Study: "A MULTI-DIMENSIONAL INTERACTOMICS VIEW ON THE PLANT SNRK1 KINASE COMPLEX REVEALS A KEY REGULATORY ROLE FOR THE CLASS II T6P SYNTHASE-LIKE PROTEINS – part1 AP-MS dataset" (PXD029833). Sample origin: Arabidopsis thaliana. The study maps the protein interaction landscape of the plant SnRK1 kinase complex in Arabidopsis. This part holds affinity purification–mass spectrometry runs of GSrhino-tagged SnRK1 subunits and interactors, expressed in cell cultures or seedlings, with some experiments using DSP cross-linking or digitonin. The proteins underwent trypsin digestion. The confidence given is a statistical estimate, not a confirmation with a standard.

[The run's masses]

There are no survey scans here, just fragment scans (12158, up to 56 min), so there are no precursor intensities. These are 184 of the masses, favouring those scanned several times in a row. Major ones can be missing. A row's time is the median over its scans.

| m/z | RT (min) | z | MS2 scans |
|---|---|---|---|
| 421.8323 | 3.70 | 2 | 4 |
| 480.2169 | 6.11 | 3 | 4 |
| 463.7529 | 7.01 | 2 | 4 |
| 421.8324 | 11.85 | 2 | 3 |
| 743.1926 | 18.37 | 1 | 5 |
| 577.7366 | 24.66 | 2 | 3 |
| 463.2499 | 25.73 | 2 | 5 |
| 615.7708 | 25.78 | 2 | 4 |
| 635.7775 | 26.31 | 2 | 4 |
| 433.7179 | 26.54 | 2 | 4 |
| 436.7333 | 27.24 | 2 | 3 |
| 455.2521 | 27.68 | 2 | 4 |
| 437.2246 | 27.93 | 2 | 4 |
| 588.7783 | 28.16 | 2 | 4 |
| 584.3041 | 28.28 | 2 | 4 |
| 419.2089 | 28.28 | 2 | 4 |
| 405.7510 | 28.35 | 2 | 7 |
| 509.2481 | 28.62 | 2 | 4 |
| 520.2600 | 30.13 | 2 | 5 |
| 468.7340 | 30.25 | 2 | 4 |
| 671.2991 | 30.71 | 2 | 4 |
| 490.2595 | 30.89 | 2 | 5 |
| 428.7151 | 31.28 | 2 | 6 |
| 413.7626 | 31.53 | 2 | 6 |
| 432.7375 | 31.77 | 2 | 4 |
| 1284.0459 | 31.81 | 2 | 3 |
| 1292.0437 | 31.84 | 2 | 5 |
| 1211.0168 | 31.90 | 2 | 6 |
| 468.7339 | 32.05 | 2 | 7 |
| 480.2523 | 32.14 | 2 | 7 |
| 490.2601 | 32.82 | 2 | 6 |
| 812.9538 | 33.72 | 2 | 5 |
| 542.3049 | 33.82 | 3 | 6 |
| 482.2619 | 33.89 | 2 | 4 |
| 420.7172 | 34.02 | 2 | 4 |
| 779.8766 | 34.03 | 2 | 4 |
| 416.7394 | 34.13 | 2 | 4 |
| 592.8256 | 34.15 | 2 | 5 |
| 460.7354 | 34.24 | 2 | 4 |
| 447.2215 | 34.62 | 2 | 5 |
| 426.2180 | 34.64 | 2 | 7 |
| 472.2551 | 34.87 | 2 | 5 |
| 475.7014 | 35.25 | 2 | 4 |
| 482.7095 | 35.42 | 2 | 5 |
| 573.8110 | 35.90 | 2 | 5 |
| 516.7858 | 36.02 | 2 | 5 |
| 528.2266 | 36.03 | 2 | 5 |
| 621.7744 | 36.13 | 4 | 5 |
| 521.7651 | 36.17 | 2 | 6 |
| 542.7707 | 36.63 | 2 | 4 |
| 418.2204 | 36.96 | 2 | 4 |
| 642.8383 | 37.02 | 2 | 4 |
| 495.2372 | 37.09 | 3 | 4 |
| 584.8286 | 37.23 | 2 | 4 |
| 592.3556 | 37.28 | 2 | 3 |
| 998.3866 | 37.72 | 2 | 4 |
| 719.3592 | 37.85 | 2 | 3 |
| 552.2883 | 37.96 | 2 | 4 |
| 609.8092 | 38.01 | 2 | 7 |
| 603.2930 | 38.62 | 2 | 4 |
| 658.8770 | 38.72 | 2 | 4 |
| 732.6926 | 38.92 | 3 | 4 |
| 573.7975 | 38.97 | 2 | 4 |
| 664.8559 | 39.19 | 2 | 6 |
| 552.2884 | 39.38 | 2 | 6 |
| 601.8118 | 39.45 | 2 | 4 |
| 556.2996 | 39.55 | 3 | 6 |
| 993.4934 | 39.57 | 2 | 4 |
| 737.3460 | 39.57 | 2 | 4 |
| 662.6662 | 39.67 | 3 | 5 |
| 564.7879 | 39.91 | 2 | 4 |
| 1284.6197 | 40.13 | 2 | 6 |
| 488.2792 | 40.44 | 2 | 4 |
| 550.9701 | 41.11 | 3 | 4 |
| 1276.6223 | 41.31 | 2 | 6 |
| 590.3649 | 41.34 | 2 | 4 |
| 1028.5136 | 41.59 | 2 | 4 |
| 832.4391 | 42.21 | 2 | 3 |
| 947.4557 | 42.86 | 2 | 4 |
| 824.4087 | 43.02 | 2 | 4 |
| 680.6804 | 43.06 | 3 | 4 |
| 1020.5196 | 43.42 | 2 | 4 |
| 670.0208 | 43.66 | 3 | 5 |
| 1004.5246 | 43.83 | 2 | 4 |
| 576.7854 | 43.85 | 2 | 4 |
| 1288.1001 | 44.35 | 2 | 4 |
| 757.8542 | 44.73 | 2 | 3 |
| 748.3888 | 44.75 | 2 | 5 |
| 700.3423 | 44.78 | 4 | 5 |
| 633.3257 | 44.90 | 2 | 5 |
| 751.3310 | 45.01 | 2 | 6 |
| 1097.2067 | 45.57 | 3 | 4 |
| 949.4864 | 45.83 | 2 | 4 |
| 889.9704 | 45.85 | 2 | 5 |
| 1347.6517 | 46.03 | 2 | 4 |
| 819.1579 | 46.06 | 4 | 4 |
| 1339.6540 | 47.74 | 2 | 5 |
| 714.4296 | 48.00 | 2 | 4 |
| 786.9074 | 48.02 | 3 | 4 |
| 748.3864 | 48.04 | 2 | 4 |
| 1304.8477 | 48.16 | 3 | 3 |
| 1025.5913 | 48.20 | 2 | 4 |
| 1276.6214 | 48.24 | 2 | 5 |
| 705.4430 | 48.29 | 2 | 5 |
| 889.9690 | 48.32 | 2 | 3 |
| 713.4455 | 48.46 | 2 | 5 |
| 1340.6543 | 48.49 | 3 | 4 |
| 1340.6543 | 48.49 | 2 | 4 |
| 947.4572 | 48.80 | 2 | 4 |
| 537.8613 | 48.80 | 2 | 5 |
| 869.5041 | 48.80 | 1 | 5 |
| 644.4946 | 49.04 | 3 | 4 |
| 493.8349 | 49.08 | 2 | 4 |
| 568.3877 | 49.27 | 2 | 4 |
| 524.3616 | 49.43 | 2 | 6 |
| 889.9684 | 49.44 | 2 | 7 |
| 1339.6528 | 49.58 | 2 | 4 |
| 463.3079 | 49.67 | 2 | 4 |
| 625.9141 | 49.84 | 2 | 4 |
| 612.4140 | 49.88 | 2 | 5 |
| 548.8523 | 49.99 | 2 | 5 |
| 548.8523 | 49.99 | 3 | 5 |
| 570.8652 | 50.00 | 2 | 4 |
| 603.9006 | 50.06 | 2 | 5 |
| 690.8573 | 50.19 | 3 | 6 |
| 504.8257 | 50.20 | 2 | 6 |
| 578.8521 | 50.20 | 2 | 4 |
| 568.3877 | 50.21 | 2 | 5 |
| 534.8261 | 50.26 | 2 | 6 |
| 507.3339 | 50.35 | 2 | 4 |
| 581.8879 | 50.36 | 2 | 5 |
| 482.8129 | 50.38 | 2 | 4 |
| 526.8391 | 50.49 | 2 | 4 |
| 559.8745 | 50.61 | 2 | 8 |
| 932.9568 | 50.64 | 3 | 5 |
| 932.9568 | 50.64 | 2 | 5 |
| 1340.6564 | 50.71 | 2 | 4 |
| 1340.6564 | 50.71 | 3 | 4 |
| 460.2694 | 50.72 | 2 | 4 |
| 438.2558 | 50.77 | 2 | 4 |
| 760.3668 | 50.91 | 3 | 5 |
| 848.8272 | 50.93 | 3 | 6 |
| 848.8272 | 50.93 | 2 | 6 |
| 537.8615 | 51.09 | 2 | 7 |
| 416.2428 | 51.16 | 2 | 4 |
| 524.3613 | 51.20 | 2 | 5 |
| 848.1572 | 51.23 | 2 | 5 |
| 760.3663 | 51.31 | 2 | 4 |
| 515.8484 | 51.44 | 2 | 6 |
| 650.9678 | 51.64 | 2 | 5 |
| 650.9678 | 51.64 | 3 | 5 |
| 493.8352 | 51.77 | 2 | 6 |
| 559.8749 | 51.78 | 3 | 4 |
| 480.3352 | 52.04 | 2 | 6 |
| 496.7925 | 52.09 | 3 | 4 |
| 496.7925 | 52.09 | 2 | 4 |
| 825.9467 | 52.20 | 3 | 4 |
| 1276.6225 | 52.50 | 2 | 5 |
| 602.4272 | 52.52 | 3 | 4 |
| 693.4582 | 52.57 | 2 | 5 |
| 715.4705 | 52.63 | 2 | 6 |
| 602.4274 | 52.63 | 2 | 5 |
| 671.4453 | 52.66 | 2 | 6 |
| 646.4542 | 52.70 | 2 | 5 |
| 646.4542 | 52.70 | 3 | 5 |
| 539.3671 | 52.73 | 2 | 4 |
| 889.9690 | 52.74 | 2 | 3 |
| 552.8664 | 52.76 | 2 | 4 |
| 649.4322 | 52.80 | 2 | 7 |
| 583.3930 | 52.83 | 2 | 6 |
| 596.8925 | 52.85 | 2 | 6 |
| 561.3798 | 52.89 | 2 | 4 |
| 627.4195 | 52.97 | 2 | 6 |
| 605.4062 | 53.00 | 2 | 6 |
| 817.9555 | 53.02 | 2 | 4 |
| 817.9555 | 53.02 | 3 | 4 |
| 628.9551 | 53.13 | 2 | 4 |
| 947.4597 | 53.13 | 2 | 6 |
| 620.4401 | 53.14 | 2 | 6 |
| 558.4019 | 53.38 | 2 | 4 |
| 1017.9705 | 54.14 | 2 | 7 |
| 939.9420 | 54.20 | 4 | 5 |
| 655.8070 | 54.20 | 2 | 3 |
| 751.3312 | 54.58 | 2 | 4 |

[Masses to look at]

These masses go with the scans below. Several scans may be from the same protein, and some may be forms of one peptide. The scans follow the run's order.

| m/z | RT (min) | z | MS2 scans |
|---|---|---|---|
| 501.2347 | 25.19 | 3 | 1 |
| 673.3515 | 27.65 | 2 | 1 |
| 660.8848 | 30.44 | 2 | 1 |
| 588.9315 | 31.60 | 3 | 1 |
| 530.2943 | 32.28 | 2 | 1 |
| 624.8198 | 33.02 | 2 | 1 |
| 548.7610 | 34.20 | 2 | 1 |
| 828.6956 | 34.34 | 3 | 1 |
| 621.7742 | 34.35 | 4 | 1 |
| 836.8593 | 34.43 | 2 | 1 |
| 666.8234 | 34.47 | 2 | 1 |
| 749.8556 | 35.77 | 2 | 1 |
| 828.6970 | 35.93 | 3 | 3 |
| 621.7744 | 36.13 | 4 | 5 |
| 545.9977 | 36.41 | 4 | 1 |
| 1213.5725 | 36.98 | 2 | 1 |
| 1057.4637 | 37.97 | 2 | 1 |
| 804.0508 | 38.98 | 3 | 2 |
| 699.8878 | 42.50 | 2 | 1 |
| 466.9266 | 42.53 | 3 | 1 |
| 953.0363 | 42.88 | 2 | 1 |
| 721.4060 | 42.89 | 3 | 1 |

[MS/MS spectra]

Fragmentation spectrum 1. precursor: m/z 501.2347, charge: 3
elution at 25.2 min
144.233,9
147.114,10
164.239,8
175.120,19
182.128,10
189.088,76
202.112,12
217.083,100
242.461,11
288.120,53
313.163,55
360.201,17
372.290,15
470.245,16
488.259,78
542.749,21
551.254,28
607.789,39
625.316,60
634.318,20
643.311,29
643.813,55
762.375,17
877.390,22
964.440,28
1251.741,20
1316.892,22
Top hit: SEALHSDHHQQGR
Confidence: 99%
Protein: Dof zinc finger protein DOF2.5 (DOF2.5, Q9ZPY0)
Matched peaks:
* 175.12 = y1
* 189.09 = a2
* 217.08 = b2
* 288.12 = b3
* 313.16 = y5++
* 360.20 = y3
* 470.25 = y4-H2O
* 488.26 = y4
* 551.25 = y9++
* 607.79 = y10++
* 625.32 = y5
* 643.31 = y11++
* 762.38 = y6
* 877.39 = b8
* 964.44 = y8

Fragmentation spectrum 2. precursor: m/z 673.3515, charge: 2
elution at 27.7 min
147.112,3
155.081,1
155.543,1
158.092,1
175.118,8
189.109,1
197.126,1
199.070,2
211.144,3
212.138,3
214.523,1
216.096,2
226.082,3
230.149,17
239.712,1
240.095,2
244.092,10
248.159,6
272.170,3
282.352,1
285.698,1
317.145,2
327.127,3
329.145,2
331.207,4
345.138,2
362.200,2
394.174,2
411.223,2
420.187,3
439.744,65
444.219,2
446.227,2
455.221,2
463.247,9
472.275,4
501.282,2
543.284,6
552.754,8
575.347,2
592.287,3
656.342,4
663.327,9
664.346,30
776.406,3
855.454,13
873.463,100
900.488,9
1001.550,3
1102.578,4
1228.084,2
Top hit: ENTKPLAETNTK
Confidence: 99%
Protein: F16G16.2 protein (F16G16.2, Q9SS57)
Matched peaks:
* 147.11 = y1
* 211.14 = int PL
* 216.10 = a2
* 226.08 = b2-H2O
* 230.15 = y2-H2O
* 244.09 = b2
* 248.16 = y2
* 317.15 = a3
* 327.13 = b3-H2O
* 345.14 = b3
* 362.20 = y3
* 411.22 = int PLAE
* 446.23 = y4-NH3
* 455.22 = b4-H2O
* 463.25 = y4
* 501.28 = y9++
* 543.28 = y10-NH3++
* 592.29 = y5
* 663.33 = y6
* 664.35 = parent-H2O++
* 776.41 = y7
* 855.45 = y8-H2O
* 873.46 = y8
* 1001.55 = y9

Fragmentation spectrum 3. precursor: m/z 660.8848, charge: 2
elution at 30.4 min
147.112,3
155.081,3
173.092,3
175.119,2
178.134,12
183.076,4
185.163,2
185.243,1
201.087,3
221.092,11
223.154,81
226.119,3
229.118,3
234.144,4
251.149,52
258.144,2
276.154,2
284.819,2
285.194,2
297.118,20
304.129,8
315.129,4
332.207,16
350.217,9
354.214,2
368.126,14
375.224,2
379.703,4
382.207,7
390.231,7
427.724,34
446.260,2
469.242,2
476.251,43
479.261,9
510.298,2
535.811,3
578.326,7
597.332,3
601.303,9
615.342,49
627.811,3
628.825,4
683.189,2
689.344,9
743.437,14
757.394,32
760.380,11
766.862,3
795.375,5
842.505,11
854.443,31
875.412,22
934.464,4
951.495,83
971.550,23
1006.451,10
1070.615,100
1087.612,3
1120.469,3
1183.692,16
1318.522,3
Top hit: HIVEVKPQGVSK
Confidence: 99%
Protein: Probable alpha,alpha-trehalose-phosphate synthase [UDP-forming] 11 (TPS11, Q9ZV48) (or a close relative)
Matched peaks:
* 147.11 = y1
* 223.15 = a2
* 226.12 = int PQ
* 229.12 = int VE
* 234.14 = y2
* 251.15 = b2
* 332.21 = b3-H2O
* 350.22 = b3
* 354.21 = int KPQ
* 382.21 = int PQGV
* 390.23 = y4
* 479.26 = b4
* 535.81 = y10++
* 578.33 = b5
* 597.33 = y6-H2O
* 615.34 = y6
* 743.44 = y7
* 842.51 = y8
* 971.55 = y9
* 1070.62 = y10
* 1087.61 = b10
* 1183.69 = y11

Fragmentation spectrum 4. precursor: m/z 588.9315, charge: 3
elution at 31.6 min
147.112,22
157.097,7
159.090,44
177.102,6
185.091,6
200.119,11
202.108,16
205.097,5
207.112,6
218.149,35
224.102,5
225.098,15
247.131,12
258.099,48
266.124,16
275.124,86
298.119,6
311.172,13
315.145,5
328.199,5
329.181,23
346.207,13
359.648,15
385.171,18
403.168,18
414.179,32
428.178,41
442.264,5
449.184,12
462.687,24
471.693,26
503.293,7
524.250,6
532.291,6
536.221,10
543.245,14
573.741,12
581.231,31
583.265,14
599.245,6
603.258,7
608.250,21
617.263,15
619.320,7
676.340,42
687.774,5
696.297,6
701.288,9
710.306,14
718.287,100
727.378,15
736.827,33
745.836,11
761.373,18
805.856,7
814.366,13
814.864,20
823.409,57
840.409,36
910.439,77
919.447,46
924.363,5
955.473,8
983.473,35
Top hit: HHQEADHSFGSWQAK
Confidence: 99%
Protein: Probable alpha,alpha-trehalose-phosphate synthase [UDP-forming] 11 (TPS11, Q9ZV48)
Matched peaks:
* 147.11 = y1
* 159.09 = W immonium
* 177.10 = int FG-CO
* 205.10 = int FG
* 218.15 = y2
* 225.10 = int HS
* 247.13 = a2
* 258.10 = b4-NH3++
* 266.12 = int HQ
* 275.12 = b2
* 315.15 = int WQ
* 328.20 = y3-H2O
* 329.18 = y3-NH3
* 346.21 = y3
* 359.65 = b6++
* 385.17 = b3-H2O
* 428.18 = b7++
* 462.69 = b8-H2O++
* 471.69 = b8++
* 524.25 = y9++
* 532.29 = y4
* 536.22 = b9-H2O++
* 543.25 = y14+++
* 573.74 = b10++
* 603.26 = b5
* 608.25 = b11-H2O++
* 619.32 = y5
* 676.34 = y6
* 701.29 = b12-H2O++
* 718.29 = b6
* 736.83 = y13-H2O++
* 745.84 = y13++
* 805.86 = y14-NH3++
* 814.37 = y14++
* 814.86 = y14++ isotope
* 823.41 = y7
* 910.44 = y8
* 924.36 = b8-H2O

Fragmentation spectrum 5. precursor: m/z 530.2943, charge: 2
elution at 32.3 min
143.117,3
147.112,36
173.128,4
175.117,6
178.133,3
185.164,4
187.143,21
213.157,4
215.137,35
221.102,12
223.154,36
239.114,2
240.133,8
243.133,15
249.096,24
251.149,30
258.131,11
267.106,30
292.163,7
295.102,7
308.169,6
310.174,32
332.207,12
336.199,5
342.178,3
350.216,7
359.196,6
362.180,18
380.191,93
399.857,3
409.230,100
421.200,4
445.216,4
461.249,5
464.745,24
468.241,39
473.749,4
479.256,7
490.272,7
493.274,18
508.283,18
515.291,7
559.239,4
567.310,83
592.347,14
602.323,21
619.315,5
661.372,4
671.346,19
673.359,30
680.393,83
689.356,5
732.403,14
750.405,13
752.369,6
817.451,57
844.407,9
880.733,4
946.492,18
Top hit: HELIIGSYK
Confidence: 95%
Protein: Pectate lyase (C24_LOCUS21132, A0A5S9Y1B0)
Matched peaks:
* 147.11 = y1
* 215.14 = int EL-CO
* 239.11 = a2
* 243.13 = int EL
* 249.10 = b2-H2O
* 267.11 = b2
* 292.16 = y2-H2O
* 310.17 = y2
* 362.18 = b3-H2O
* 380.19 = b3
* 493.27 = b4
* 567.31 = y5
* 680.39 = y6
* 732.40 = b7-H2O
* 750.41 = b7

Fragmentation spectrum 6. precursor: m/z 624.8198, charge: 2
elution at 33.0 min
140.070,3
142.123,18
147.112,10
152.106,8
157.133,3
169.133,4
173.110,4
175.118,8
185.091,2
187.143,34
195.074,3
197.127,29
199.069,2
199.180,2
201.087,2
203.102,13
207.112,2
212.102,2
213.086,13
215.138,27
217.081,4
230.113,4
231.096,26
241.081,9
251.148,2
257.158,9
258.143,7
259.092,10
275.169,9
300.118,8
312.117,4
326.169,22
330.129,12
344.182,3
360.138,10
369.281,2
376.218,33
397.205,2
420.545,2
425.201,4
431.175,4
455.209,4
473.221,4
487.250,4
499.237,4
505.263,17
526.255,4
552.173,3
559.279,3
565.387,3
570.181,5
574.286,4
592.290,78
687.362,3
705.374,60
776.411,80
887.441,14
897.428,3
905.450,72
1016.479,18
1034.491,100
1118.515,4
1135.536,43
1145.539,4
Top hit: LTEEALSETQK
Confidence: 99%
Protein: Peroxisomal and mitochondrial division factor 1 (PMD1, Q9LXR8)
Matched peaks:
* 147.11 = y1
* 187.14 = a2
* 197.13 = b2-H2O
* 199.07 = int SE-H2O
* 201.09 = int EA
* 203.10 = int TE-CO
* 212.10 = int TQ-H2O
* 213.09 = int TE-H2O
* 215.14 = b2
* 217.08 = int SE
* 230.11 = int TQ
* 231.10 = int TE
* 241.08 = int EE-H2O
* 257.16 = y2-H2O
* 258.14 = y2-NH3
* 259.09 = int EE
* 275.17 = y2
* 312.12 = int EEA-H2O
* 326.17 = b3-H2O
* 330.13 = int EEA
* 344.18 = b3
* 360.14 = int TEE
* 376.22 = y3
* 431.18 = int TEEA
* 455.21 = b4-H2O
* 473.22 = b4
* 487.25 = y4-H2O
* 505.26 = y4
* 574.29 = y5-H2O
* 592.29 = y5
* 687.36 = y6-H2O
* 705.37 = y6
* 776.41 = y7
* 887.44 = y8-H2O
* 905.45 = y8
* 1016.48 = y9-H2O
* 1034.49 = y9
* 1118.52 = y10-NH3
* 1135.54 = y10

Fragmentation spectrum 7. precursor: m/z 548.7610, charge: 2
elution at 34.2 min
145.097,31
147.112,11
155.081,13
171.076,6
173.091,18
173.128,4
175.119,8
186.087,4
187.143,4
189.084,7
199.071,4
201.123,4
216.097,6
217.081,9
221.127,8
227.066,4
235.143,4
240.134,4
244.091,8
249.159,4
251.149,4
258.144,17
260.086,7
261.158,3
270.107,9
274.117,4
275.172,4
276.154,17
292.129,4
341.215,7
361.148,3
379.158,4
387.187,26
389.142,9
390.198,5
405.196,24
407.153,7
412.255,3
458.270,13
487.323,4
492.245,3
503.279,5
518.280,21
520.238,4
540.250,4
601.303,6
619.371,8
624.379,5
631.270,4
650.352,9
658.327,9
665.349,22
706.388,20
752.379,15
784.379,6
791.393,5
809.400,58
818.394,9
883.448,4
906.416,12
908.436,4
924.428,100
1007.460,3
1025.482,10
Top hit: ATDGSFIEEK
Confidence: 99%
Protein: Probable alpha,alpha-trehalose-phosphate synthase [UDP-forming] 11 (TPS11, Q9ZV48)
Matched peaks:
* 145.10 = a2
* 147.11 = y1
* 155.08 = b2-H2O
* 173.09 = b2
* 199.07 = int TD-H2O
* 217.08 = int TD
* 258.14 = y2-H2O
* 260.09 = int DGS
* 261.16 = int FI
* 270.11 = b3-H2O
* 274.12 = int GSF-H2O
* 276.15 = y2
* 292.13 = int GSF
* 387.19 = y3-H2O
* 390.20 = int FIE
* 405.20 = y3
* 407.15 = int DGSF
* 518.28 = y4
* 540.25 = parent-NH3++
* 665.35 = y5
* 752.38 = y6
* 791.39 = y7-H2O
* 809.40 = y7
* 906.42 = y8-H2O
* 924.43 = y8
* 1007.46 = y9-H2O
* 1025.48 = y9

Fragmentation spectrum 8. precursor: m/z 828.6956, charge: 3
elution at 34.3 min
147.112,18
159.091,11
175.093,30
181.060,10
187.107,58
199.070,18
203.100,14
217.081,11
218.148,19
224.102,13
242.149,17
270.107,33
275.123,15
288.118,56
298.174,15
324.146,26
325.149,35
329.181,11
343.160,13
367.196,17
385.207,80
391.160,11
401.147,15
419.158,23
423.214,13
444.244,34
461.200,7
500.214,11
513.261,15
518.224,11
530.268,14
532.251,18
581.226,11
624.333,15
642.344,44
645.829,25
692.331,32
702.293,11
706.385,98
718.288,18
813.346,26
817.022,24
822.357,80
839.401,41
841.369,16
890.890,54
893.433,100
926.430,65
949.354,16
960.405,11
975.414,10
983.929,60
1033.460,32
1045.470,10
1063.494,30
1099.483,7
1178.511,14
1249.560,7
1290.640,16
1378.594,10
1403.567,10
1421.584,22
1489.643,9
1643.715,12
Top hit: ESAMVWHHQEADHSFGSW(ox)QAK
Confidence: 70%
Protein: Probable alpha,alpha-trehalose-phosphate synthase [UDP-forming] 11 (TPS11, Q9ZV48), if the peptide is right
Matched peaks:
* 147.11 = y1
* 159.09 = W immonium
* 199.07 = b2-H2O
* 217.08 = b2
* 218.15 = y2
* 270.11 = b3-H2O
* 275.12 = int HH
* 288.12 = b3
* 324.15 = int WH
* 329.18 = y3-NH3
* 391.16 = a4
* 401.15 = b4-H2O
* 419.16 = b4
* 423.21 = int VWH
* 461.20 = int WHH
* 500.21 = b5-H2O
* 518.22 = b5
* 530.27 = y4-H2O
* 532.25 = y9++
* 692.33 = y6
* 702.29 = b12-H2O++
* 813.35 = y14-H2O++
* 822.36 = y14++
* 839.40 = y7
* 841.37 = b7
* 890.89 = y15++
* 926.43 = y8
* 960.41 = b8-H2O
* 975.41 = y16-NH3++
* 983.93 = y16++
* 1033.46 = y17++
* 1045.47 = y9-H2O
* 1063.49 = y9
* 1178.51 = y10
* 1249.56 = y11
* 1378.59 = y12
* 1403.57 = b12-H2O
* 1421.58 = b12
* 1489.64 = y13-NH3
* 1643.72 = y14

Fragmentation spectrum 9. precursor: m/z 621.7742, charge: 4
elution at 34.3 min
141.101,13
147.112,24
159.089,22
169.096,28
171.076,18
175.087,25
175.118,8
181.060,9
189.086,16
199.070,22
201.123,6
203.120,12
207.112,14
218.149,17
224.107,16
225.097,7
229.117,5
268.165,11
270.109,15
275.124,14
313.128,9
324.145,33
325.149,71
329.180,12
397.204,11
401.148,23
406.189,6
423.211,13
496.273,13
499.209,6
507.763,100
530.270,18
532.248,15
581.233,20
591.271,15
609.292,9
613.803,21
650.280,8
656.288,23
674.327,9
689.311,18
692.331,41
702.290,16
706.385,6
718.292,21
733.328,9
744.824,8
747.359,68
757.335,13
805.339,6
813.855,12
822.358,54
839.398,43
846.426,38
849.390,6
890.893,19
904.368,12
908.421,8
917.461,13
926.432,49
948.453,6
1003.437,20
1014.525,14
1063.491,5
Top hit: ESAMVWHHQEADHSFGSW(ox)QAK
Confidence: 70%
Protein: Probable alpha,alpha-trehalose-phosphate synthase [UDP-forming] 11 (TPS11, Q9ZV48), if the peptide is right
Matched peaks:
* 147.11 = y1
* 159.09 = W immonium
* 189.09 = a2
* 199.07 = b2-H2O
* 201.12 = y2-NH3
* 218.15 = y2
* 270.11 = b3-H2O
* 329.18 = y3-NH3
* 401.15 = b4-H2O
* 423.21 = int VWH
* 530.27 = y4-H2O
* 532.25 = y9++
* 656.29 = y16+++
* 674.33 = y6-H2O
* 689.31 = y17+++
* 692.33 = y6
* 702.29 = b12-H2O++
* 744.82 = y13-H2O++
* 813.86 = y14-NH3++
* 822.36 = y14++
* 839.40 = y7
* 890.89 = y15++
* 908.42 = y8-H2O
* 926.43 = y8
* 1063.49 = y9

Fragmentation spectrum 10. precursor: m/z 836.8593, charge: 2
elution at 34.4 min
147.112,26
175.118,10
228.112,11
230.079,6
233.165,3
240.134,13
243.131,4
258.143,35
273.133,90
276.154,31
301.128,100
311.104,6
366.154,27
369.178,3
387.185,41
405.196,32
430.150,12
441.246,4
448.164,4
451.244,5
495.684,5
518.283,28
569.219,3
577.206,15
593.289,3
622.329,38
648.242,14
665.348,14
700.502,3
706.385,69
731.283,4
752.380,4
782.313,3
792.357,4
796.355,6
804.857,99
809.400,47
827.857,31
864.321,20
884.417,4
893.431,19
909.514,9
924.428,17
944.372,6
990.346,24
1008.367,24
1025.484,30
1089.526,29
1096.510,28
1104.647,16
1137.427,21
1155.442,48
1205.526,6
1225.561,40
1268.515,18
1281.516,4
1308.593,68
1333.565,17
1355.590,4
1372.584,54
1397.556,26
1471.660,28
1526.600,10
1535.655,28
Compared with scan 7, this peptide measures about 576.20 Da heavier. Shared peaks include scan 7's y2, y3, y4, y5, y6, y7, y8 and y9.
Top hit: HYM(ox)EATDGSFIEEK
Confidence: 99%
Protein: Probable alpha,alpha-trehalose-phosphate synthase [UDP-forming] 11 (TPS11, Q9ZV48)
Matched peaks:
* 147.11 = y1
* 243.13 = int IE
* 258.14 = y2-H2O
* 273.13 = a2
* 276.15 = y2
* 301.13 = b2
* 311.10 = int YM(ox)
* 387.19 = y3-H2O
* 405.20 = y3
* 430.15 = b3-H2O
* 448.16 = b3
* 495.68 = b9-H2O++
* 518.28 = y4
* 569.22 = b10-H2O++
* 577.21 = b4
* 648.24 = b5
* 665.35 = y5
* 731.28 = b6-H2O
* 752.38 = y6
* 804.86 = parent-CH4SO++
* 809.40 = y7
* 827.86 = parent-H2O++
* 864.32 = b7
* 924.43 = y8
* 944.37 = b9-CH4SO
* 990.35 = b9-H2O
* 1008.37 = b9
* 1025.48 = y9
* 1096.51 = y10
* 1137.43 = b10-H2O
* 1155.44 = b10
* 1225.56 = y11
* 1268.52 = b11
* 1308.59 = y12-CH4SO
* 1333.57 = b12-CH4SO
* 1372.58 = y12
* 1397.56 = b12
* 1471.66 = y13-CH4SO
* 1526.60 = b13
* 1535.66 = y13

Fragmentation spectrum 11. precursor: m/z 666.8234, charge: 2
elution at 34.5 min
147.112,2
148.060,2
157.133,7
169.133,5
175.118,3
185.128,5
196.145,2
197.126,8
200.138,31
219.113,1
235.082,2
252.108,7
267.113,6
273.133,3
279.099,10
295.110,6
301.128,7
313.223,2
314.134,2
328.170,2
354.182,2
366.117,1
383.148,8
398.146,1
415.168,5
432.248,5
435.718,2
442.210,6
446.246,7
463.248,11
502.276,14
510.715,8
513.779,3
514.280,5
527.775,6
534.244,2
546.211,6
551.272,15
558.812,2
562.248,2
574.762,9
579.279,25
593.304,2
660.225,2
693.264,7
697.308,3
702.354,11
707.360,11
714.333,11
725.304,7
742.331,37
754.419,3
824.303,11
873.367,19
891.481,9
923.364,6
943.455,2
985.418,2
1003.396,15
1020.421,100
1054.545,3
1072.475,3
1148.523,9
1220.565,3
Top hit: IAKPVMNHYME
Confidence: 99%
Protein: Probable alpha,alpha-trehalose-phosphate synthase [UDP-forming] 11 (TPS11, Q9ZV48)
Matched peaks:
* 148.06 = y1
* 157.13 = a2
* 169.13 = int PV-CO
* 185.13 = b2
* 197.13 = int PV
* 200.14 = int AK
* 252.11 = int NH
* 267.11 = int YM-CO
* 273.13 = int HY-CO
* 279.10 = y2
* 295.11 = int YM
* 301.13 = int HY
* 313.22 = b3
* 383.15 = int MNH
* 415.17 = int NHY
* 442.21 = int PVMN
* 446.25 = b8++
* 510.72 = y8++
* 527.78 = b9++
* 546.21 = int MNHY
* 574.76 = y9++
* 593.30 = b10++
* 693.26 = y5
* 742.33 = int PVMNHY
* 754.42 = b7
* 824.30 = y6
* 891.48 = b8
* 923.36 = y7
* 1003.40 = y8-NH3
* 1020.42 = y8
* 1054.55 = b9
* 1148.52 = y9

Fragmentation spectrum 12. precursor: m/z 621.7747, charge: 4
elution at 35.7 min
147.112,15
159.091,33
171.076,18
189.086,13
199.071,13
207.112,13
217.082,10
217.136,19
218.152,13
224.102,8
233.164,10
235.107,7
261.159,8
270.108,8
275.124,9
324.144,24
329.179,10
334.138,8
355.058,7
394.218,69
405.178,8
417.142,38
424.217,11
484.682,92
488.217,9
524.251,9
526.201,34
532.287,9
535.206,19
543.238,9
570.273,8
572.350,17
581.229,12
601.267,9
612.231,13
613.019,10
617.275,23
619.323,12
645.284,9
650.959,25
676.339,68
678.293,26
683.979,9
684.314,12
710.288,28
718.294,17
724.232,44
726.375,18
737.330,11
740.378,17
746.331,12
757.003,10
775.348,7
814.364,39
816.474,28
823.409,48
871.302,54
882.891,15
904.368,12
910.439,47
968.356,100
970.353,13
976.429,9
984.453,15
Compared with scan 4, the neutral mass is about 719.30 Da heavier. Recurring here: that scan's y4, y5, y6, y7, y8, y9++, y14++ and y14+++.
Top hit: ESAM(ox)VWHHQEADHSFGSWQAK
Confidence: 99%
Protein: Probable alpha,alpha-trehalose-phosphate synthase [UDP-forming] 11 (TPS11, Q9ZV48)
Matched peaks:
* 147.11 = y1
* 159.09 = W immonium
* 189.09 = a2
* 199.07 = b2-H2O
* 217.08 = b2
* 218.15 = y2
* 270.11 = b3-H2O
* 329.18 = y3-NH3
* 405.18 = int SAM(ox)V
* 417.14 = b4-H2O
* 524.25 = y9++
* 532.29 = y4
* 543.24 = y14+++
* 617.28 = y11++
* 619.32 = y5
* 650.96 = y16+++
* 676.34 = y6
* 683.98 = y17+++
* 684.31 = y17+++ isotope
* 710.29 = b12-H2O++
* 737.33 = y13-NH3++
* 814.36 = y14++
* 823.41 = y7
* 882.89 = y15++
* 910.44 = y8

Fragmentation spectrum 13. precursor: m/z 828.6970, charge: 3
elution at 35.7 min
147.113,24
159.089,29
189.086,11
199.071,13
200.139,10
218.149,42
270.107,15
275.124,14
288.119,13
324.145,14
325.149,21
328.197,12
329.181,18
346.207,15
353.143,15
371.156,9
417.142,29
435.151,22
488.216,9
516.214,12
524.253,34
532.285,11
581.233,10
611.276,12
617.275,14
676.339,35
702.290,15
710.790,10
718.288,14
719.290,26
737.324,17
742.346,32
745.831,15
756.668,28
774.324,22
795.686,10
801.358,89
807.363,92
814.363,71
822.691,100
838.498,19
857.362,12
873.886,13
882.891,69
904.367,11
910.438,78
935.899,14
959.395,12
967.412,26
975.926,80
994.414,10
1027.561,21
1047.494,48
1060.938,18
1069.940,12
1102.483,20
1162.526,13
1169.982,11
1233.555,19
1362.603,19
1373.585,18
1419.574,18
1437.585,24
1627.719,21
The same neutral mass as scan 12, at another charge and at about the same time. Recurring here: scan 12's y2, y4, y6, y8, y9++, y11++, y14++ and y15++.
Top hit: ESAM(ox)VWHHQEADHSFGSWQAK
Confidence: 99%
Protein: Probable alpha,alpha-trehalose-phosphate synthase [UDP-forming] 11 (TPS11, Q9ZV48)
Matched peaks:
* 147.11 = y1
* 159.09 = W immonium
* 189.09 = a2
* 199.07 = b2-H2O
* 200.14 = y2-H2O
* 218.15 = y2
* 270.11 = b3-H2O
* 275.12 = int HH
* 288.12 = b3
* 324.15 = int WH
* 328.20 = y3-H2O
* 329.18 = y3-NH3
* 346.21 = y3
* 371.16 = b4-CH4SO
* 417.14 = b4-H2O
* 435.15 = b4
* 516.21 = b5-H2O
* 524.25 = y9++
* 532.29 = y4
* 617.28 = y11++
* 676.34 = y6
* 702.29 = b6-H2O
* 710.79 = b12-NH3++
* 719.29 = b12++
* 737.32 = y13-NH3++
* 745.83 = y13++
* 756.67 = y19+++
* 807.36 = parent-CH4SO+++
* 814.36 = y14++
* 822.69 = parent-H2O+++
* 857.36 = b7
* 873.89 = y15-H2O++
* 882.89 = y15++
* 910.44 = y8
* 967.41 = y16-NH3++
* 975.93 = y16++
* 994.41 = b8
* 1047.49 = y9
* 1060.94 = b18-H2O++
* 1069.94 = b18++
* 1162.53 = y10
* 1233.56 = y11
* 1362.60 = y12
* 1373.59 = b12-CH4SO
* 1419.57 = b12-H2O
* 1437.59 = b12
* 1627.72 = y14

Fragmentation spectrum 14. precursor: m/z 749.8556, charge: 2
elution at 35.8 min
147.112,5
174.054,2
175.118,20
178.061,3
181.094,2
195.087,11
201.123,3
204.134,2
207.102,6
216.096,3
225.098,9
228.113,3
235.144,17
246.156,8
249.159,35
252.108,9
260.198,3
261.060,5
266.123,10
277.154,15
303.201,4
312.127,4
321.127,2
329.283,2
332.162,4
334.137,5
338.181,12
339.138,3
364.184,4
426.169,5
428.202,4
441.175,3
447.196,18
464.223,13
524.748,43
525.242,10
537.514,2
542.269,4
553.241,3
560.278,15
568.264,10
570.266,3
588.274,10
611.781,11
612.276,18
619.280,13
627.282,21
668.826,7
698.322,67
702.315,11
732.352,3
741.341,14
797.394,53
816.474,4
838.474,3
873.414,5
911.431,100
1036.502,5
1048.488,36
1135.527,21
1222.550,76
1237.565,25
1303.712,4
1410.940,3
Top hit: YISSHNVAYW(diox)AR
Confidence: 90%
Protein: Probable alpha,alpha-trehalose-phosphate synthase [UDP-forming] 11 (TPS11, Q9ZV48)
Matched peaks:
* 175.12 = y1
* 201.12 = int IS
* 225.10 = int SH
* 246.16 = y2
* 249.16 = a2
* 252.11 = int HN
* 277.15 = b2
* 312.13 = int SSH
* 321.13 = int SHN-H2O
* 339.14 = int SHN
* 364.18 = b3
* 426.17 = int SSHN
* 428.20 = b8-NH3++
* 447.20 = y3-NH3
* 464.22 = y3
* 524.75 = y8++
* 560.28 = a5
* 568.26 = y9++
* 570.27 = b5-H2O
* 588.27 = b5
* 611.78 = y10++
* 627.28 = y4
* 698.32 = y5
* 702.32 = b6
* 741.34 = parent-NH3++
* 797.39 = y6
* 911.43 = y7
* 1048.49 = y8
* 1135.53 = y9
* 1222.55 = y10

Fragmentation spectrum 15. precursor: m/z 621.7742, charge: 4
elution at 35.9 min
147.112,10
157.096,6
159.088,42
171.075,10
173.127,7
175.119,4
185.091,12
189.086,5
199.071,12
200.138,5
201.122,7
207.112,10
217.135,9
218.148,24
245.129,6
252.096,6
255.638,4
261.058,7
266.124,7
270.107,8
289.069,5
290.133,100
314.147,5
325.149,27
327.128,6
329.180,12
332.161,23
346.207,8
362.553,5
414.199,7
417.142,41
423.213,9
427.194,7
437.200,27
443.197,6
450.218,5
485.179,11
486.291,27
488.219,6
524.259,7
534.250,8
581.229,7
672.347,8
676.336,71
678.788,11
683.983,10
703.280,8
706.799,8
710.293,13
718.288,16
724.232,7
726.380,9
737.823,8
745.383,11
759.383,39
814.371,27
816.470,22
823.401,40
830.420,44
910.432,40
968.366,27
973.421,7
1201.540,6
The same neutral mass as scan 13, at another charge and at about the same time. Shared peaks include that scan's y1, y2, y3, y6, y8, y9++ and y14++.
Top hit: ESAM(ox)VWHHQEADHSFGSWQAK
Confidence: 90%
Protein: Probable alpha,alpha-trehalose-phosphate synthase [UDP-forming] 11 (TPS11, Q9ZV48)
Matched peaks:
* 147.11 = y1
* 159.09 = W immonium
* 189.09 = a2
* 199.07 = b2-H2O
* 200.14 = y2-H2O
* 201.12 = y2-NH3
* 218.15 = y2
* 270.11 = b3-H2O
* 329.18 = y3-NH3
* 346.21 = y3
* 417.14 = b4-H2O
* 423.21 = int VWH
* 524.26 = y9++
* 676.34 = y6
* 683.98 = y17+++
* 710.29 = b12-H2O++
* 814.37 = y14++
* 823.40 = y7
* 910.43 = y8
* 968.37 = b17-NH3++

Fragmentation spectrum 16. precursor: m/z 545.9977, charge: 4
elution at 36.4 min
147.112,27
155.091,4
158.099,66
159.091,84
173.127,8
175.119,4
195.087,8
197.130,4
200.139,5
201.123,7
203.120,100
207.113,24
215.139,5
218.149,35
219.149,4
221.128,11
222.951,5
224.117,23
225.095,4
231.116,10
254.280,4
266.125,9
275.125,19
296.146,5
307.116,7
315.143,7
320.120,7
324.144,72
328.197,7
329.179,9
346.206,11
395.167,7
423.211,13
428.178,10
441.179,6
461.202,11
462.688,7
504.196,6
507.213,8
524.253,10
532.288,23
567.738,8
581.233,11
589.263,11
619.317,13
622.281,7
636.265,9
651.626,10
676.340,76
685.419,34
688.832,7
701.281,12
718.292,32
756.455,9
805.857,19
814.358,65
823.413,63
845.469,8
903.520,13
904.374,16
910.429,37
Relative to scan 4, the neutral mass is about 416.19 Da heavier. Recurring here: scan 4's y3, y4, y5, y6, y7, y8, y9++ and y14++. Moved by the same mass, divided by the ion's charge: scan 4's b6++ to 567.74 (b9++ here), b7++ to 636.27 (b10++ here).
Top hit: MVWHHQEADHSFGSWQAK
Confidence: 99%
Protein: Probable alpha,alpha-trehalose-phosphate synthase [UDP-forming] 11 (TPS11, Q9ZV48)
Matched peaks:
* 147.11 = y1
* 159.09 = W immonium
* 200.14 = y2-H2O
* 201.12 = y2-NH3
* 203.12 = a2
* 218.15 = y2
* 225.10 = int HS
* 231.12 = b2
* 266.13 = int HQ
* 275.13 = int HH
* 315.14 = int WQ
* 324.14 = int WH
* 328.20 = y3-H2O
* 329.18 = y3-NH3
* 346.21 = y3
* 395.17 = int HQE
* 423.21 = int VWH
* 461.20 = int WHH
* 524.25 = y9++
* 532.29 = y4
* 567.74 = b9++
* 589.26 = int WHHQ
* 619.32 = y5
* 636.27 = b10++
* 676.34 = y6
* 805.86 = y14-NH3++
* 814.36 = y14++
* 823.41 = y7
* 910.43 = y8

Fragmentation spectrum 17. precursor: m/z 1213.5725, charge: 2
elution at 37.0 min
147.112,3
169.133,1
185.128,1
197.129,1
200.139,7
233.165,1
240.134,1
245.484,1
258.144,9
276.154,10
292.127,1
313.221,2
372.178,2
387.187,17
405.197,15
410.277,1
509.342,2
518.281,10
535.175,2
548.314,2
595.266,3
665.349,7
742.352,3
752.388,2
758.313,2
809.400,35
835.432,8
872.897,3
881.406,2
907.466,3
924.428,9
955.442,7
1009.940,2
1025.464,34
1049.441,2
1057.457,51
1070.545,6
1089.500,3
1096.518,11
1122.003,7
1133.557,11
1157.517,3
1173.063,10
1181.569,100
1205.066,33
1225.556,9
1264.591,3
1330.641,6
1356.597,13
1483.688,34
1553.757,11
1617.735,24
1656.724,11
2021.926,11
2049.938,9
Against scan 10, this peptide measures about 753.43 Da heavier. Recurring here: that scan's y4, y5, y6, y7, y8, y9, y10 and y11. Shifted by that mass: scan 10's b4 to 1330.64 (b11 here), b7 to 1617.74 (b14 here), b11 to 2021.93 (b18 here).
Top hit: IAKPVM(ox)NHYMEATDGSFIEEK
Confidence: 99%
Protein: Probable alpha,alpha-trehalose-phosphate synthase [UDP-forming] 11 (TPS11, Q9ZV48)
Matched peaks:
* 147.11 = y1
* 169.13 = int PV-CO
* 185.13 = b2
* 197.13 = int PV
* 200.14 = int AK
* 258.14 = y2-H2O
* 276.15 = y2
* 292.13 = int GSF
* 313.22 = b3
* 372.18 = int IEE
* 387.19 = y3-H2O
* 405.20 = y3
* 410.28 = b4
* 509.34 = b5
* 518.28 = y4
* 595.27 = int PVM(ox)NH
* 665.35 = y5
* 752.39 = y6
* 809.40 = y7
* 872.90 = b16-NH3++
* 881.41 = b16++
* 907.47 = b8
* 924.43 = y8
* 1025.46 = y9
* 1057.46 = y18++
* 1070.55 = b9
* 1096.52 = y10
* 1181.57 = parent-CH4SO++
* 1205.07 = parent-NH3++
* 1225.56 = y11
* 1330.64 = b11
* 1356.60 = y12
* 1617.74 = b14
* 1656.72 = y14
* 2021.93 = b18

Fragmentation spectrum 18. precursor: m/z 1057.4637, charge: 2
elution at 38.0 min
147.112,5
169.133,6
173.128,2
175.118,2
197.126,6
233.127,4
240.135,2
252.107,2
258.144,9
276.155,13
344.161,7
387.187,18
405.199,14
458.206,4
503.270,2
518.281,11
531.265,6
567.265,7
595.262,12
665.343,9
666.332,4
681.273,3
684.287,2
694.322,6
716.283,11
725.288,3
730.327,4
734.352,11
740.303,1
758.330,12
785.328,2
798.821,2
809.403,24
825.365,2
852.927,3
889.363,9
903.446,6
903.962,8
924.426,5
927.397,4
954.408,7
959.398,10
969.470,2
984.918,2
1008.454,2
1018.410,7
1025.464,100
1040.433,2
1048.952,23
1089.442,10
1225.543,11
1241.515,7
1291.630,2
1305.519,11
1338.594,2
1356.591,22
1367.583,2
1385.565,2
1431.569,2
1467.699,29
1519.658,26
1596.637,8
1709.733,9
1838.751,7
Relative to scan 17, this peptide measures about 312.22 Da lighter. The peaks in common include scan 17's y3, y4, y5, y7, y8, y9, y11 and y12. Shifted by that mass: scan 17's b5 to 197.13 (b2 here), b8 to 595.26 (b5 here), b9 to 758.33 (b6 here), b11 to 1018.41 (b8 here), b14 to 1305.52 (b11 here).
Top hit: PVM(ox)NHYMEATDGSFIEEK
Confidence: 99%
Protein: Probable alpha,alpha-trehalose-phosphate synthase [UDP-forming] 11 (TPS11, Q9ZV48)
Matched peaks:
* 147.11 = y1
* 169.13 = a2
* 197.13 = b2
* 252.11 = int NH
* 258.14 = y2-H2O
* 276.16 = y2
* 344.16 = b3
* 387.19 = y3-H2O
* 405.20 = y3
* 458.21 = b4
* 518.28 = y4
* 531.27 = b5-CH4SO
* 567.27 = a5
* 595.26 = b5
* 665.34 = y5
* 694.32 = b6-CH4SO
* 716.28 = b13-H2O++
* 725.29 = b13++
* 730.33 = a6
* 740.30 = b6-H2O
* 758.33 = b6
* 798.82 = b14++
* 809.40 = y7
* 825.37 = b7-CH4SO
* 889.36 = b7
* 924.43 = y8
* 927.40 = y16-CH4SO++
* 954.41 = b8-CH4SO
* 959.40 = y16++
* 1008.45 = y9-NH3
* 1018.41 = b8
* 1025.46 = y9
* 1048.95 = parent-NH3++
* 1089.44 = b9
* 1225.54 = y11
* 1241.52 = b11-CH4SO
* 1305.52 = b11
* 1338.59 = y12-H2O
* 1356.59 = y12
* 1385.57 = b13-CH4SO
* 1431.57 = b13-H2O
* 1519.66 = y13
* 1596.64 = b14
* 1709.73 = b15
* 1838.75 = b16

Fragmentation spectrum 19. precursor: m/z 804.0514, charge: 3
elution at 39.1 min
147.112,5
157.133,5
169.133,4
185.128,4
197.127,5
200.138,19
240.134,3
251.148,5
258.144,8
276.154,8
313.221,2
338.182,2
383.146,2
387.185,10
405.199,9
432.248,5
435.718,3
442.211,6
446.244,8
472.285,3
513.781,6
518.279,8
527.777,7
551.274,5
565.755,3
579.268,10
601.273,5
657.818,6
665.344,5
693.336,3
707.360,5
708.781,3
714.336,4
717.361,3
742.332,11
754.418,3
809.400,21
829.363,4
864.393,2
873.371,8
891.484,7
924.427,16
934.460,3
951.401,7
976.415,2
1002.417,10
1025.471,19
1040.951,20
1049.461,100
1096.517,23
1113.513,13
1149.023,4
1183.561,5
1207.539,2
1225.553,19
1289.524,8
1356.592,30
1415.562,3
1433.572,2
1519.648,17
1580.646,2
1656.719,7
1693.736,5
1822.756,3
Compared with scan 17, this peptide measures about 16.00 Da lighter. The peaks in common include that scan's y5, y7, y8, y9, y10, y11, y12 and y14. Moved by the same mass, divided by the ion's charge: that scan's b8 to 891.48, y18++ to 1049.46.
Top hit: IAKPVMNHYMEATDGSFIEEK
Confidence: 99%
Protein: Probable alpha,alpha-trehalose-phosphate synthase [UDP-forming] 11 (TPS11, Q9ZV48)
Matched peaks:
* 147.11 = y1
* 157.13 = a2
* 185.13 = b2
* 197.13 = b4-NH3++
* 200.14 = int AK
* 258.14 = y2-H2O
* 276.15 = y2
* 313.22 = b3
* 383.15 = int MNH
* 387.19 = y3-H2O
* 405.20 = y3
* 442.21 = int PVMN
* 446.24 = b8++
* 518.28 = y4
* 527.78 = b9++
* 579.27 = int PVMNH
* 657.82 = b11++
* 665.34 = y5
* 693.34 = b12++
* 742.33 = int PVMNHY
* 754.42 = b7
* 809.40 = y7
* 864.39 = b16-H2O++
* 891.48 = b8
* 924.43 = y8
* 951.40 = y16++
* 1025.47 = y9
* 1040.95 = y18-NH3++
* 1049.46 = y18++
* 1096.52 = y10
* 1113.51 = y19++
* 1149.02 = y20++
* 1207.54 = y11-H2O
* 1225.55 = y11
* 1356.59 = y12
* 1519.65 = y13
* 1656.72 = y14

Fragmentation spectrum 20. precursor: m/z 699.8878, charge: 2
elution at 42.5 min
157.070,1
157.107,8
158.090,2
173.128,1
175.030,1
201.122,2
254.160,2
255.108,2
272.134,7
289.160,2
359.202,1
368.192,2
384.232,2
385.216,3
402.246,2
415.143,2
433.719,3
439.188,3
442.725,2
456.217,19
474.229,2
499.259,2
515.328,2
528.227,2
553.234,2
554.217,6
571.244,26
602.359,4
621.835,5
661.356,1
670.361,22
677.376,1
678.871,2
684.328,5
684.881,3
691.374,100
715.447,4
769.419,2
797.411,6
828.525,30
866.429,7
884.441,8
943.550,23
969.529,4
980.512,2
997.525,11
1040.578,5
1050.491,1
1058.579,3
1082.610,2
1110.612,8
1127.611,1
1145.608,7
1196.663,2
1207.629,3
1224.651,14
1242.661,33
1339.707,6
Top hit: RPSDDLISLLNR
Confidence: 99%
Protein: Probable alpha,alpha-trehalose-phosphate synthase [UDP-forming] 11 (TPS11, Q9ZV48)
Matched peaks:
* 157.11 = y1-H2O
* 158.09 = y1-NH3
* 173.13 = int IS-CO
* 201.12 = int IS
* 254.16 = b2
* 272.13 = y2-NH3
* 289.16 = y2
* 384.23 = y3-H2O
* 385.22 = y3-NH3
* 402.25 = y3
* 415.14 = int PSDD
* 433.72 = b8-H2O++
* 439.19 = b4-NH3
* 442.73 = b8++
* 456.22 = b4
* 515.33 = y4
* 528.23 = int PSDDL
* 553.23 = b5-H2O
* 554.22 = b5-NH3
* 571.24 = b5
* 602.36 = y5
* 621.84 = y11++
* 684.33 = b6
* 691.37 = parent-NH3++
* 715.45 = y6
* 769.42 = a7
* 797.41 = b7
* 828.53 = y7
* 866.43 = b8-H2O
* 884.44 = b8
* 943.55 = y8
* 969.53 = a9
* 997.53 = b9
* 1058.58 = y9
* 1082.61 = a10
* 1110.61 = b10
* 1145.61 = y10
* 1196.66 = a11
* 1207.63 = b11-NH3
* 1224.65 = b11
* 1242.66 = y11

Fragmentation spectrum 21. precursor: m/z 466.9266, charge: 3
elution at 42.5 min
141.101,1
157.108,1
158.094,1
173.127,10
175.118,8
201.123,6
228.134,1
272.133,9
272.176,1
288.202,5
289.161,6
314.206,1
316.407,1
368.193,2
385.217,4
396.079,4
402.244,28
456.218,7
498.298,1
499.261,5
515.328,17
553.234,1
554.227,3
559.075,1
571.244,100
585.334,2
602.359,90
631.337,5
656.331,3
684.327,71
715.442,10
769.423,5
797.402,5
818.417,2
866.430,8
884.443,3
The same neutral mass as scan 20, in a different charge state and at about the same time. Shared peaks include that scan's b5, b6, b8, y2, y3, y4, y5 and y6.
Top hit: RPSDDLISLLNR
Confidence: 99%
Protein: Probable alpha,alpha-trehalose-phosphate synthase [UDP-forming] 11 (TPS11, Q9ZV48)
Matched peaks:
* 157.11 = y1-H2O
* 158.09 = y1-NH3
* 173.13 = int IS-CO
* 175.12 = y1
* 201.12 = int IS
* 228.13 = int LN
* 272.13 = y2-NH3
* 289.16 = y2
* 314.21 = int LIS
* 385.22 = y3-NH3
* 402.24 = y3
* 456.22 = b4
* 498.30 = y4-NH3
* 499.26 = b9++
* 515.33 = y4
* 553.23 = b5-H2O
* 571.24 = b5
* 585.33 = y5-NH3
* 602.36 = y5
* 656.33 = a6
* 684.33 = b6
* 715.44 = y6
* 866.43 = b8-H2O
* 884.44 = b8

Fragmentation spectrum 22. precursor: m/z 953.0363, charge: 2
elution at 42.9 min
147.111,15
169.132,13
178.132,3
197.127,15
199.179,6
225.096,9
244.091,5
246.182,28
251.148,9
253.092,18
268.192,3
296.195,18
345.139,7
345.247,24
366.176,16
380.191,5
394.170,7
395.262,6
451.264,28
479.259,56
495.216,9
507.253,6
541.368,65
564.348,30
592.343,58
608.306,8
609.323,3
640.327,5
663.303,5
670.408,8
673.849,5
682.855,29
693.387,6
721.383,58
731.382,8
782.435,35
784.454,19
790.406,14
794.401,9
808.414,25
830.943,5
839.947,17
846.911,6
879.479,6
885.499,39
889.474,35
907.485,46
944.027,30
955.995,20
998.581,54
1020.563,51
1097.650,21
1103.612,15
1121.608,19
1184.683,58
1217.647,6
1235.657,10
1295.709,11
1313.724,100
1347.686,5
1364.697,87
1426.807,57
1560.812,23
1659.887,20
Top hit: LLDHLESVLTNEPVVVK
Confidence: 99%
Protein: Probable alpha,alpha-trehalose-phosphate synthase [UDP-forming] 11 (TPS11, Q9ZV48)
Matched peaks:
* 147.11 = y1
* 169.13 = int PV-CO
* 197.13 = int PV
* 199.18 = a2
* 225.10 = int DH-CO
* 244.09 = int NE
* 246.18 = y2
* 251.15 = int HL
* 253.09 = int DH
* 296.20 = int PVV
* 345.14 = int TNE
* 345.25 = y3
* 366.18 = int LDH
* 380.19 = int HLE
* 395.26 = int PVVV
* 451.26 = a4
* 479.26 = b4
* 495.22 = int DHLE
* 541.37 = y5
* 564.35 = a5
* 592.34 = b5
* 609.32 = b11-H2O++
* 670.41 = y6
* 673.85 = b12-H2O++
* 682.86 = b12++
* 693.39 = a6
* 721.38 = b6
* 731.38 = b13++
* 782.44 = y14++
* 784.45 = y7
* 790.41 = b7-H2O
* 808.41 = b7
* 830.94 = y15-H2O++
* 839.95 = y15++
* 885.50 = y8
* 889.47 = b8-H2O
* 907.49 = b8
* 944.03 = parent-H2O++
* 998.58 = y9
* 1020.56 = b9
* 1097.65 = y10
* 1103.61 = b10-H2O
* 1121.61 = b10
* 1184.68 = y11
* 1217.65 = b11-H2O
* 1235.66 = b11
* 1295.71 = y12-H2O
* 1313.72 = y12
* 1364.70 = b12
* 1426.81 = y13
* 1560.81 = b14
* 1659.89 = b15

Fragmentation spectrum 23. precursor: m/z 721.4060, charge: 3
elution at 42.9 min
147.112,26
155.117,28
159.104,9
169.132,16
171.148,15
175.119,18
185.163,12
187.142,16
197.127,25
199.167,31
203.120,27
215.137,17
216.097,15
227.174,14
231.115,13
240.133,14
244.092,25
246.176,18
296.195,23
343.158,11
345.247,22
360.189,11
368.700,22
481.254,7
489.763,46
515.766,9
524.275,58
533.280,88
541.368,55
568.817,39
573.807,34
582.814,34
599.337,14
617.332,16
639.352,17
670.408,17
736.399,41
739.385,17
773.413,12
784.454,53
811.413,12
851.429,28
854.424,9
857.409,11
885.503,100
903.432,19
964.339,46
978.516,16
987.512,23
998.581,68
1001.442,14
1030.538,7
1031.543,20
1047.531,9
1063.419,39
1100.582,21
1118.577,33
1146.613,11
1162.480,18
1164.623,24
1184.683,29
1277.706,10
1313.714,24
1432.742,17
Relative to scan 22, this peptide measures about 257.14 Da heavier. The peaks in common include that scan's y3, y5, y6, y7, y8, y9, y11 and y12. Shifted by that mass, divided by the ion's charge: that scan's b4 to 736.40 (b6 here), b6 to 978.52 (b8 here), b8 to 1164.62 (b10 here), b9 to 1277.71 (b11 here), b12++ to 811.41 (b14++ here).
Top hit: KELLDHLESVLTNEPVVVK
Confidence: 99%
Protein: Probable alpha,alpha-trehalose-phosphate synthase [UDP-forming] 11 (TPS11, Q9ZV48)
Matched peaks:
* 147.11 = y1
* 169.13 = int PV-CO
* 187.14 = int LT-CO
* 197.13 = int PV
* 215.14 = int LT
* 216.10 = int TN
* 227.17 = int LL
* 240.13 = b2-H2O
* 244.09 = int NE
* 296.20 = int PVV
* 345.25 = y3
* 360.19 = b6-NH3++
* 368.70 = b6++
* 481.25 = b8-NH3++
* 489.76 = b8++
* 524.28 = b9-H2O++
* 533.28 = b9++
* 541.37 = y5
* 573.81 = b10-H2O++
* 582.81 = b10++
* 599.34 = b5
* 639.35 = b11++
* 670.41 = y6
* 736.40 = b6
* 784.45 = y7
* 811.41 = b14++
* 851.43 = b15-NH3++
* 885.50 = y8
* 978.52 = b8
* 998.58 = y9
* 1047.53 = b9-H2O
* 1146.61 = b10-H2O
* 1164.62 = b10
* 1184.68 = y11
* 1277.71 = b11
* 1313.71 = y12

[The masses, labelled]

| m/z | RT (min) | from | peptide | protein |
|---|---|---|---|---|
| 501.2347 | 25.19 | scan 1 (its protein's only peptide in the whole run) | SEALHSDHHQQGR | DOF2.5 (rests on one peptide) |
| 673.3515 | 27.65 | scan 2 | ENTKPLAETNTK | F16G16.2 |
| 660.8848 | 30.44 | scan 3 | HIVEVKPQGVSK | TPS11 (or a close relative) |
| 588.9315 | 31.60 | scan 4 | HHQEADHSFGSWQAK | TPS11 |
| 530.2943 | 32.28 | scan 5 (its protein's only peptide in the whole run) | HELIIGSYK | Pectate lyase (A0A5S9Y1B0) (rests on one peptide) |
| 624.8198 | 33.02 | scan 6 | LTEEALSETQK | PMD1 |
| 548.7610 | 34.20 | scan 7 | ATDGSFIEEK | TPS11 |
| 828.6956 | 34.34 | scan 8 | ESAMVWHHQEADHSFGSW(ox)QAK (uncertain) | TPS11, if the peptide is right |
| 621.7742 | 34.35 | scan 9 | ESAMVWHHQEADHSFGSW(ox)QAK (uncertain) | TPS11, if the peptide is right |
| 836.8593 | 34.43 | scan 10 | HYM(ox)EATDGSFIEEK | TPS11 |
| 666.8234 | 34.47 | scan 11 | IAKPVMNHYME | TPS11 |
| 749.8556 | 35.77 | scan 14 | YISSHNVAYW(diox)AR | TPS11 |
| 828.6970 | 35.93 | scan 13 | ESAM(ox)VWHHQEADHSFGSWQAK | TPS11 |
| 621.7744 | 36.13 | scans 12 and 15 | ESAM(ox)VWHHQEADHSFGSWQAK | TPS11 |
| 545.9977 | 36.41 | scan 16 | MVWHHQEADHSFGSWQAK | TPS11 |
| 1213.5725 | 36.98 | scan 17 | IAKPVM(ox)NHYMEATDGSFIEEK | TPS11 |
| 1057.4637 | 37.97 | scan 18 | PVM(ox)NHYMEATDGSFIEEK | TPS11 |
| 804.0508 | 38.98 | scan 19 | IAKPVMNHYMEATDGSFIEEK | TPS11 |
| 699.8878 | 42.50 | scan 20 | RPSDDLISLLNR | TPS11 |
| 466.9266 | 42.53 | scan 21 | RPSDDLISLLNR | TPS11 |
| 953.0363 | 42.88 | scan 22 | LLDHLESVLTNEPVVVK | TPS11 |
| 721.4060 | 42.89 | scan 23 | KELLDHLESVLTNEPVVVK | TPS11 |

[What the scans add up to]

- Scans 3, 4, 7, 10, 11, 12, 13, 14, 15, 16, 17, 18, 19, 20, 21, 22 and 23: 13 peptides of Probable alpha,alpha-trehalose-phosphate synthase [UDP-forming] 11 (TPS11, Q9ZV48). These scans cover residues 519-530, 603-614, 676-735 and 739-750 of its 862 residues. 1 of the peptides could also come from a close relative. Scans 8 and 9 may belong here too.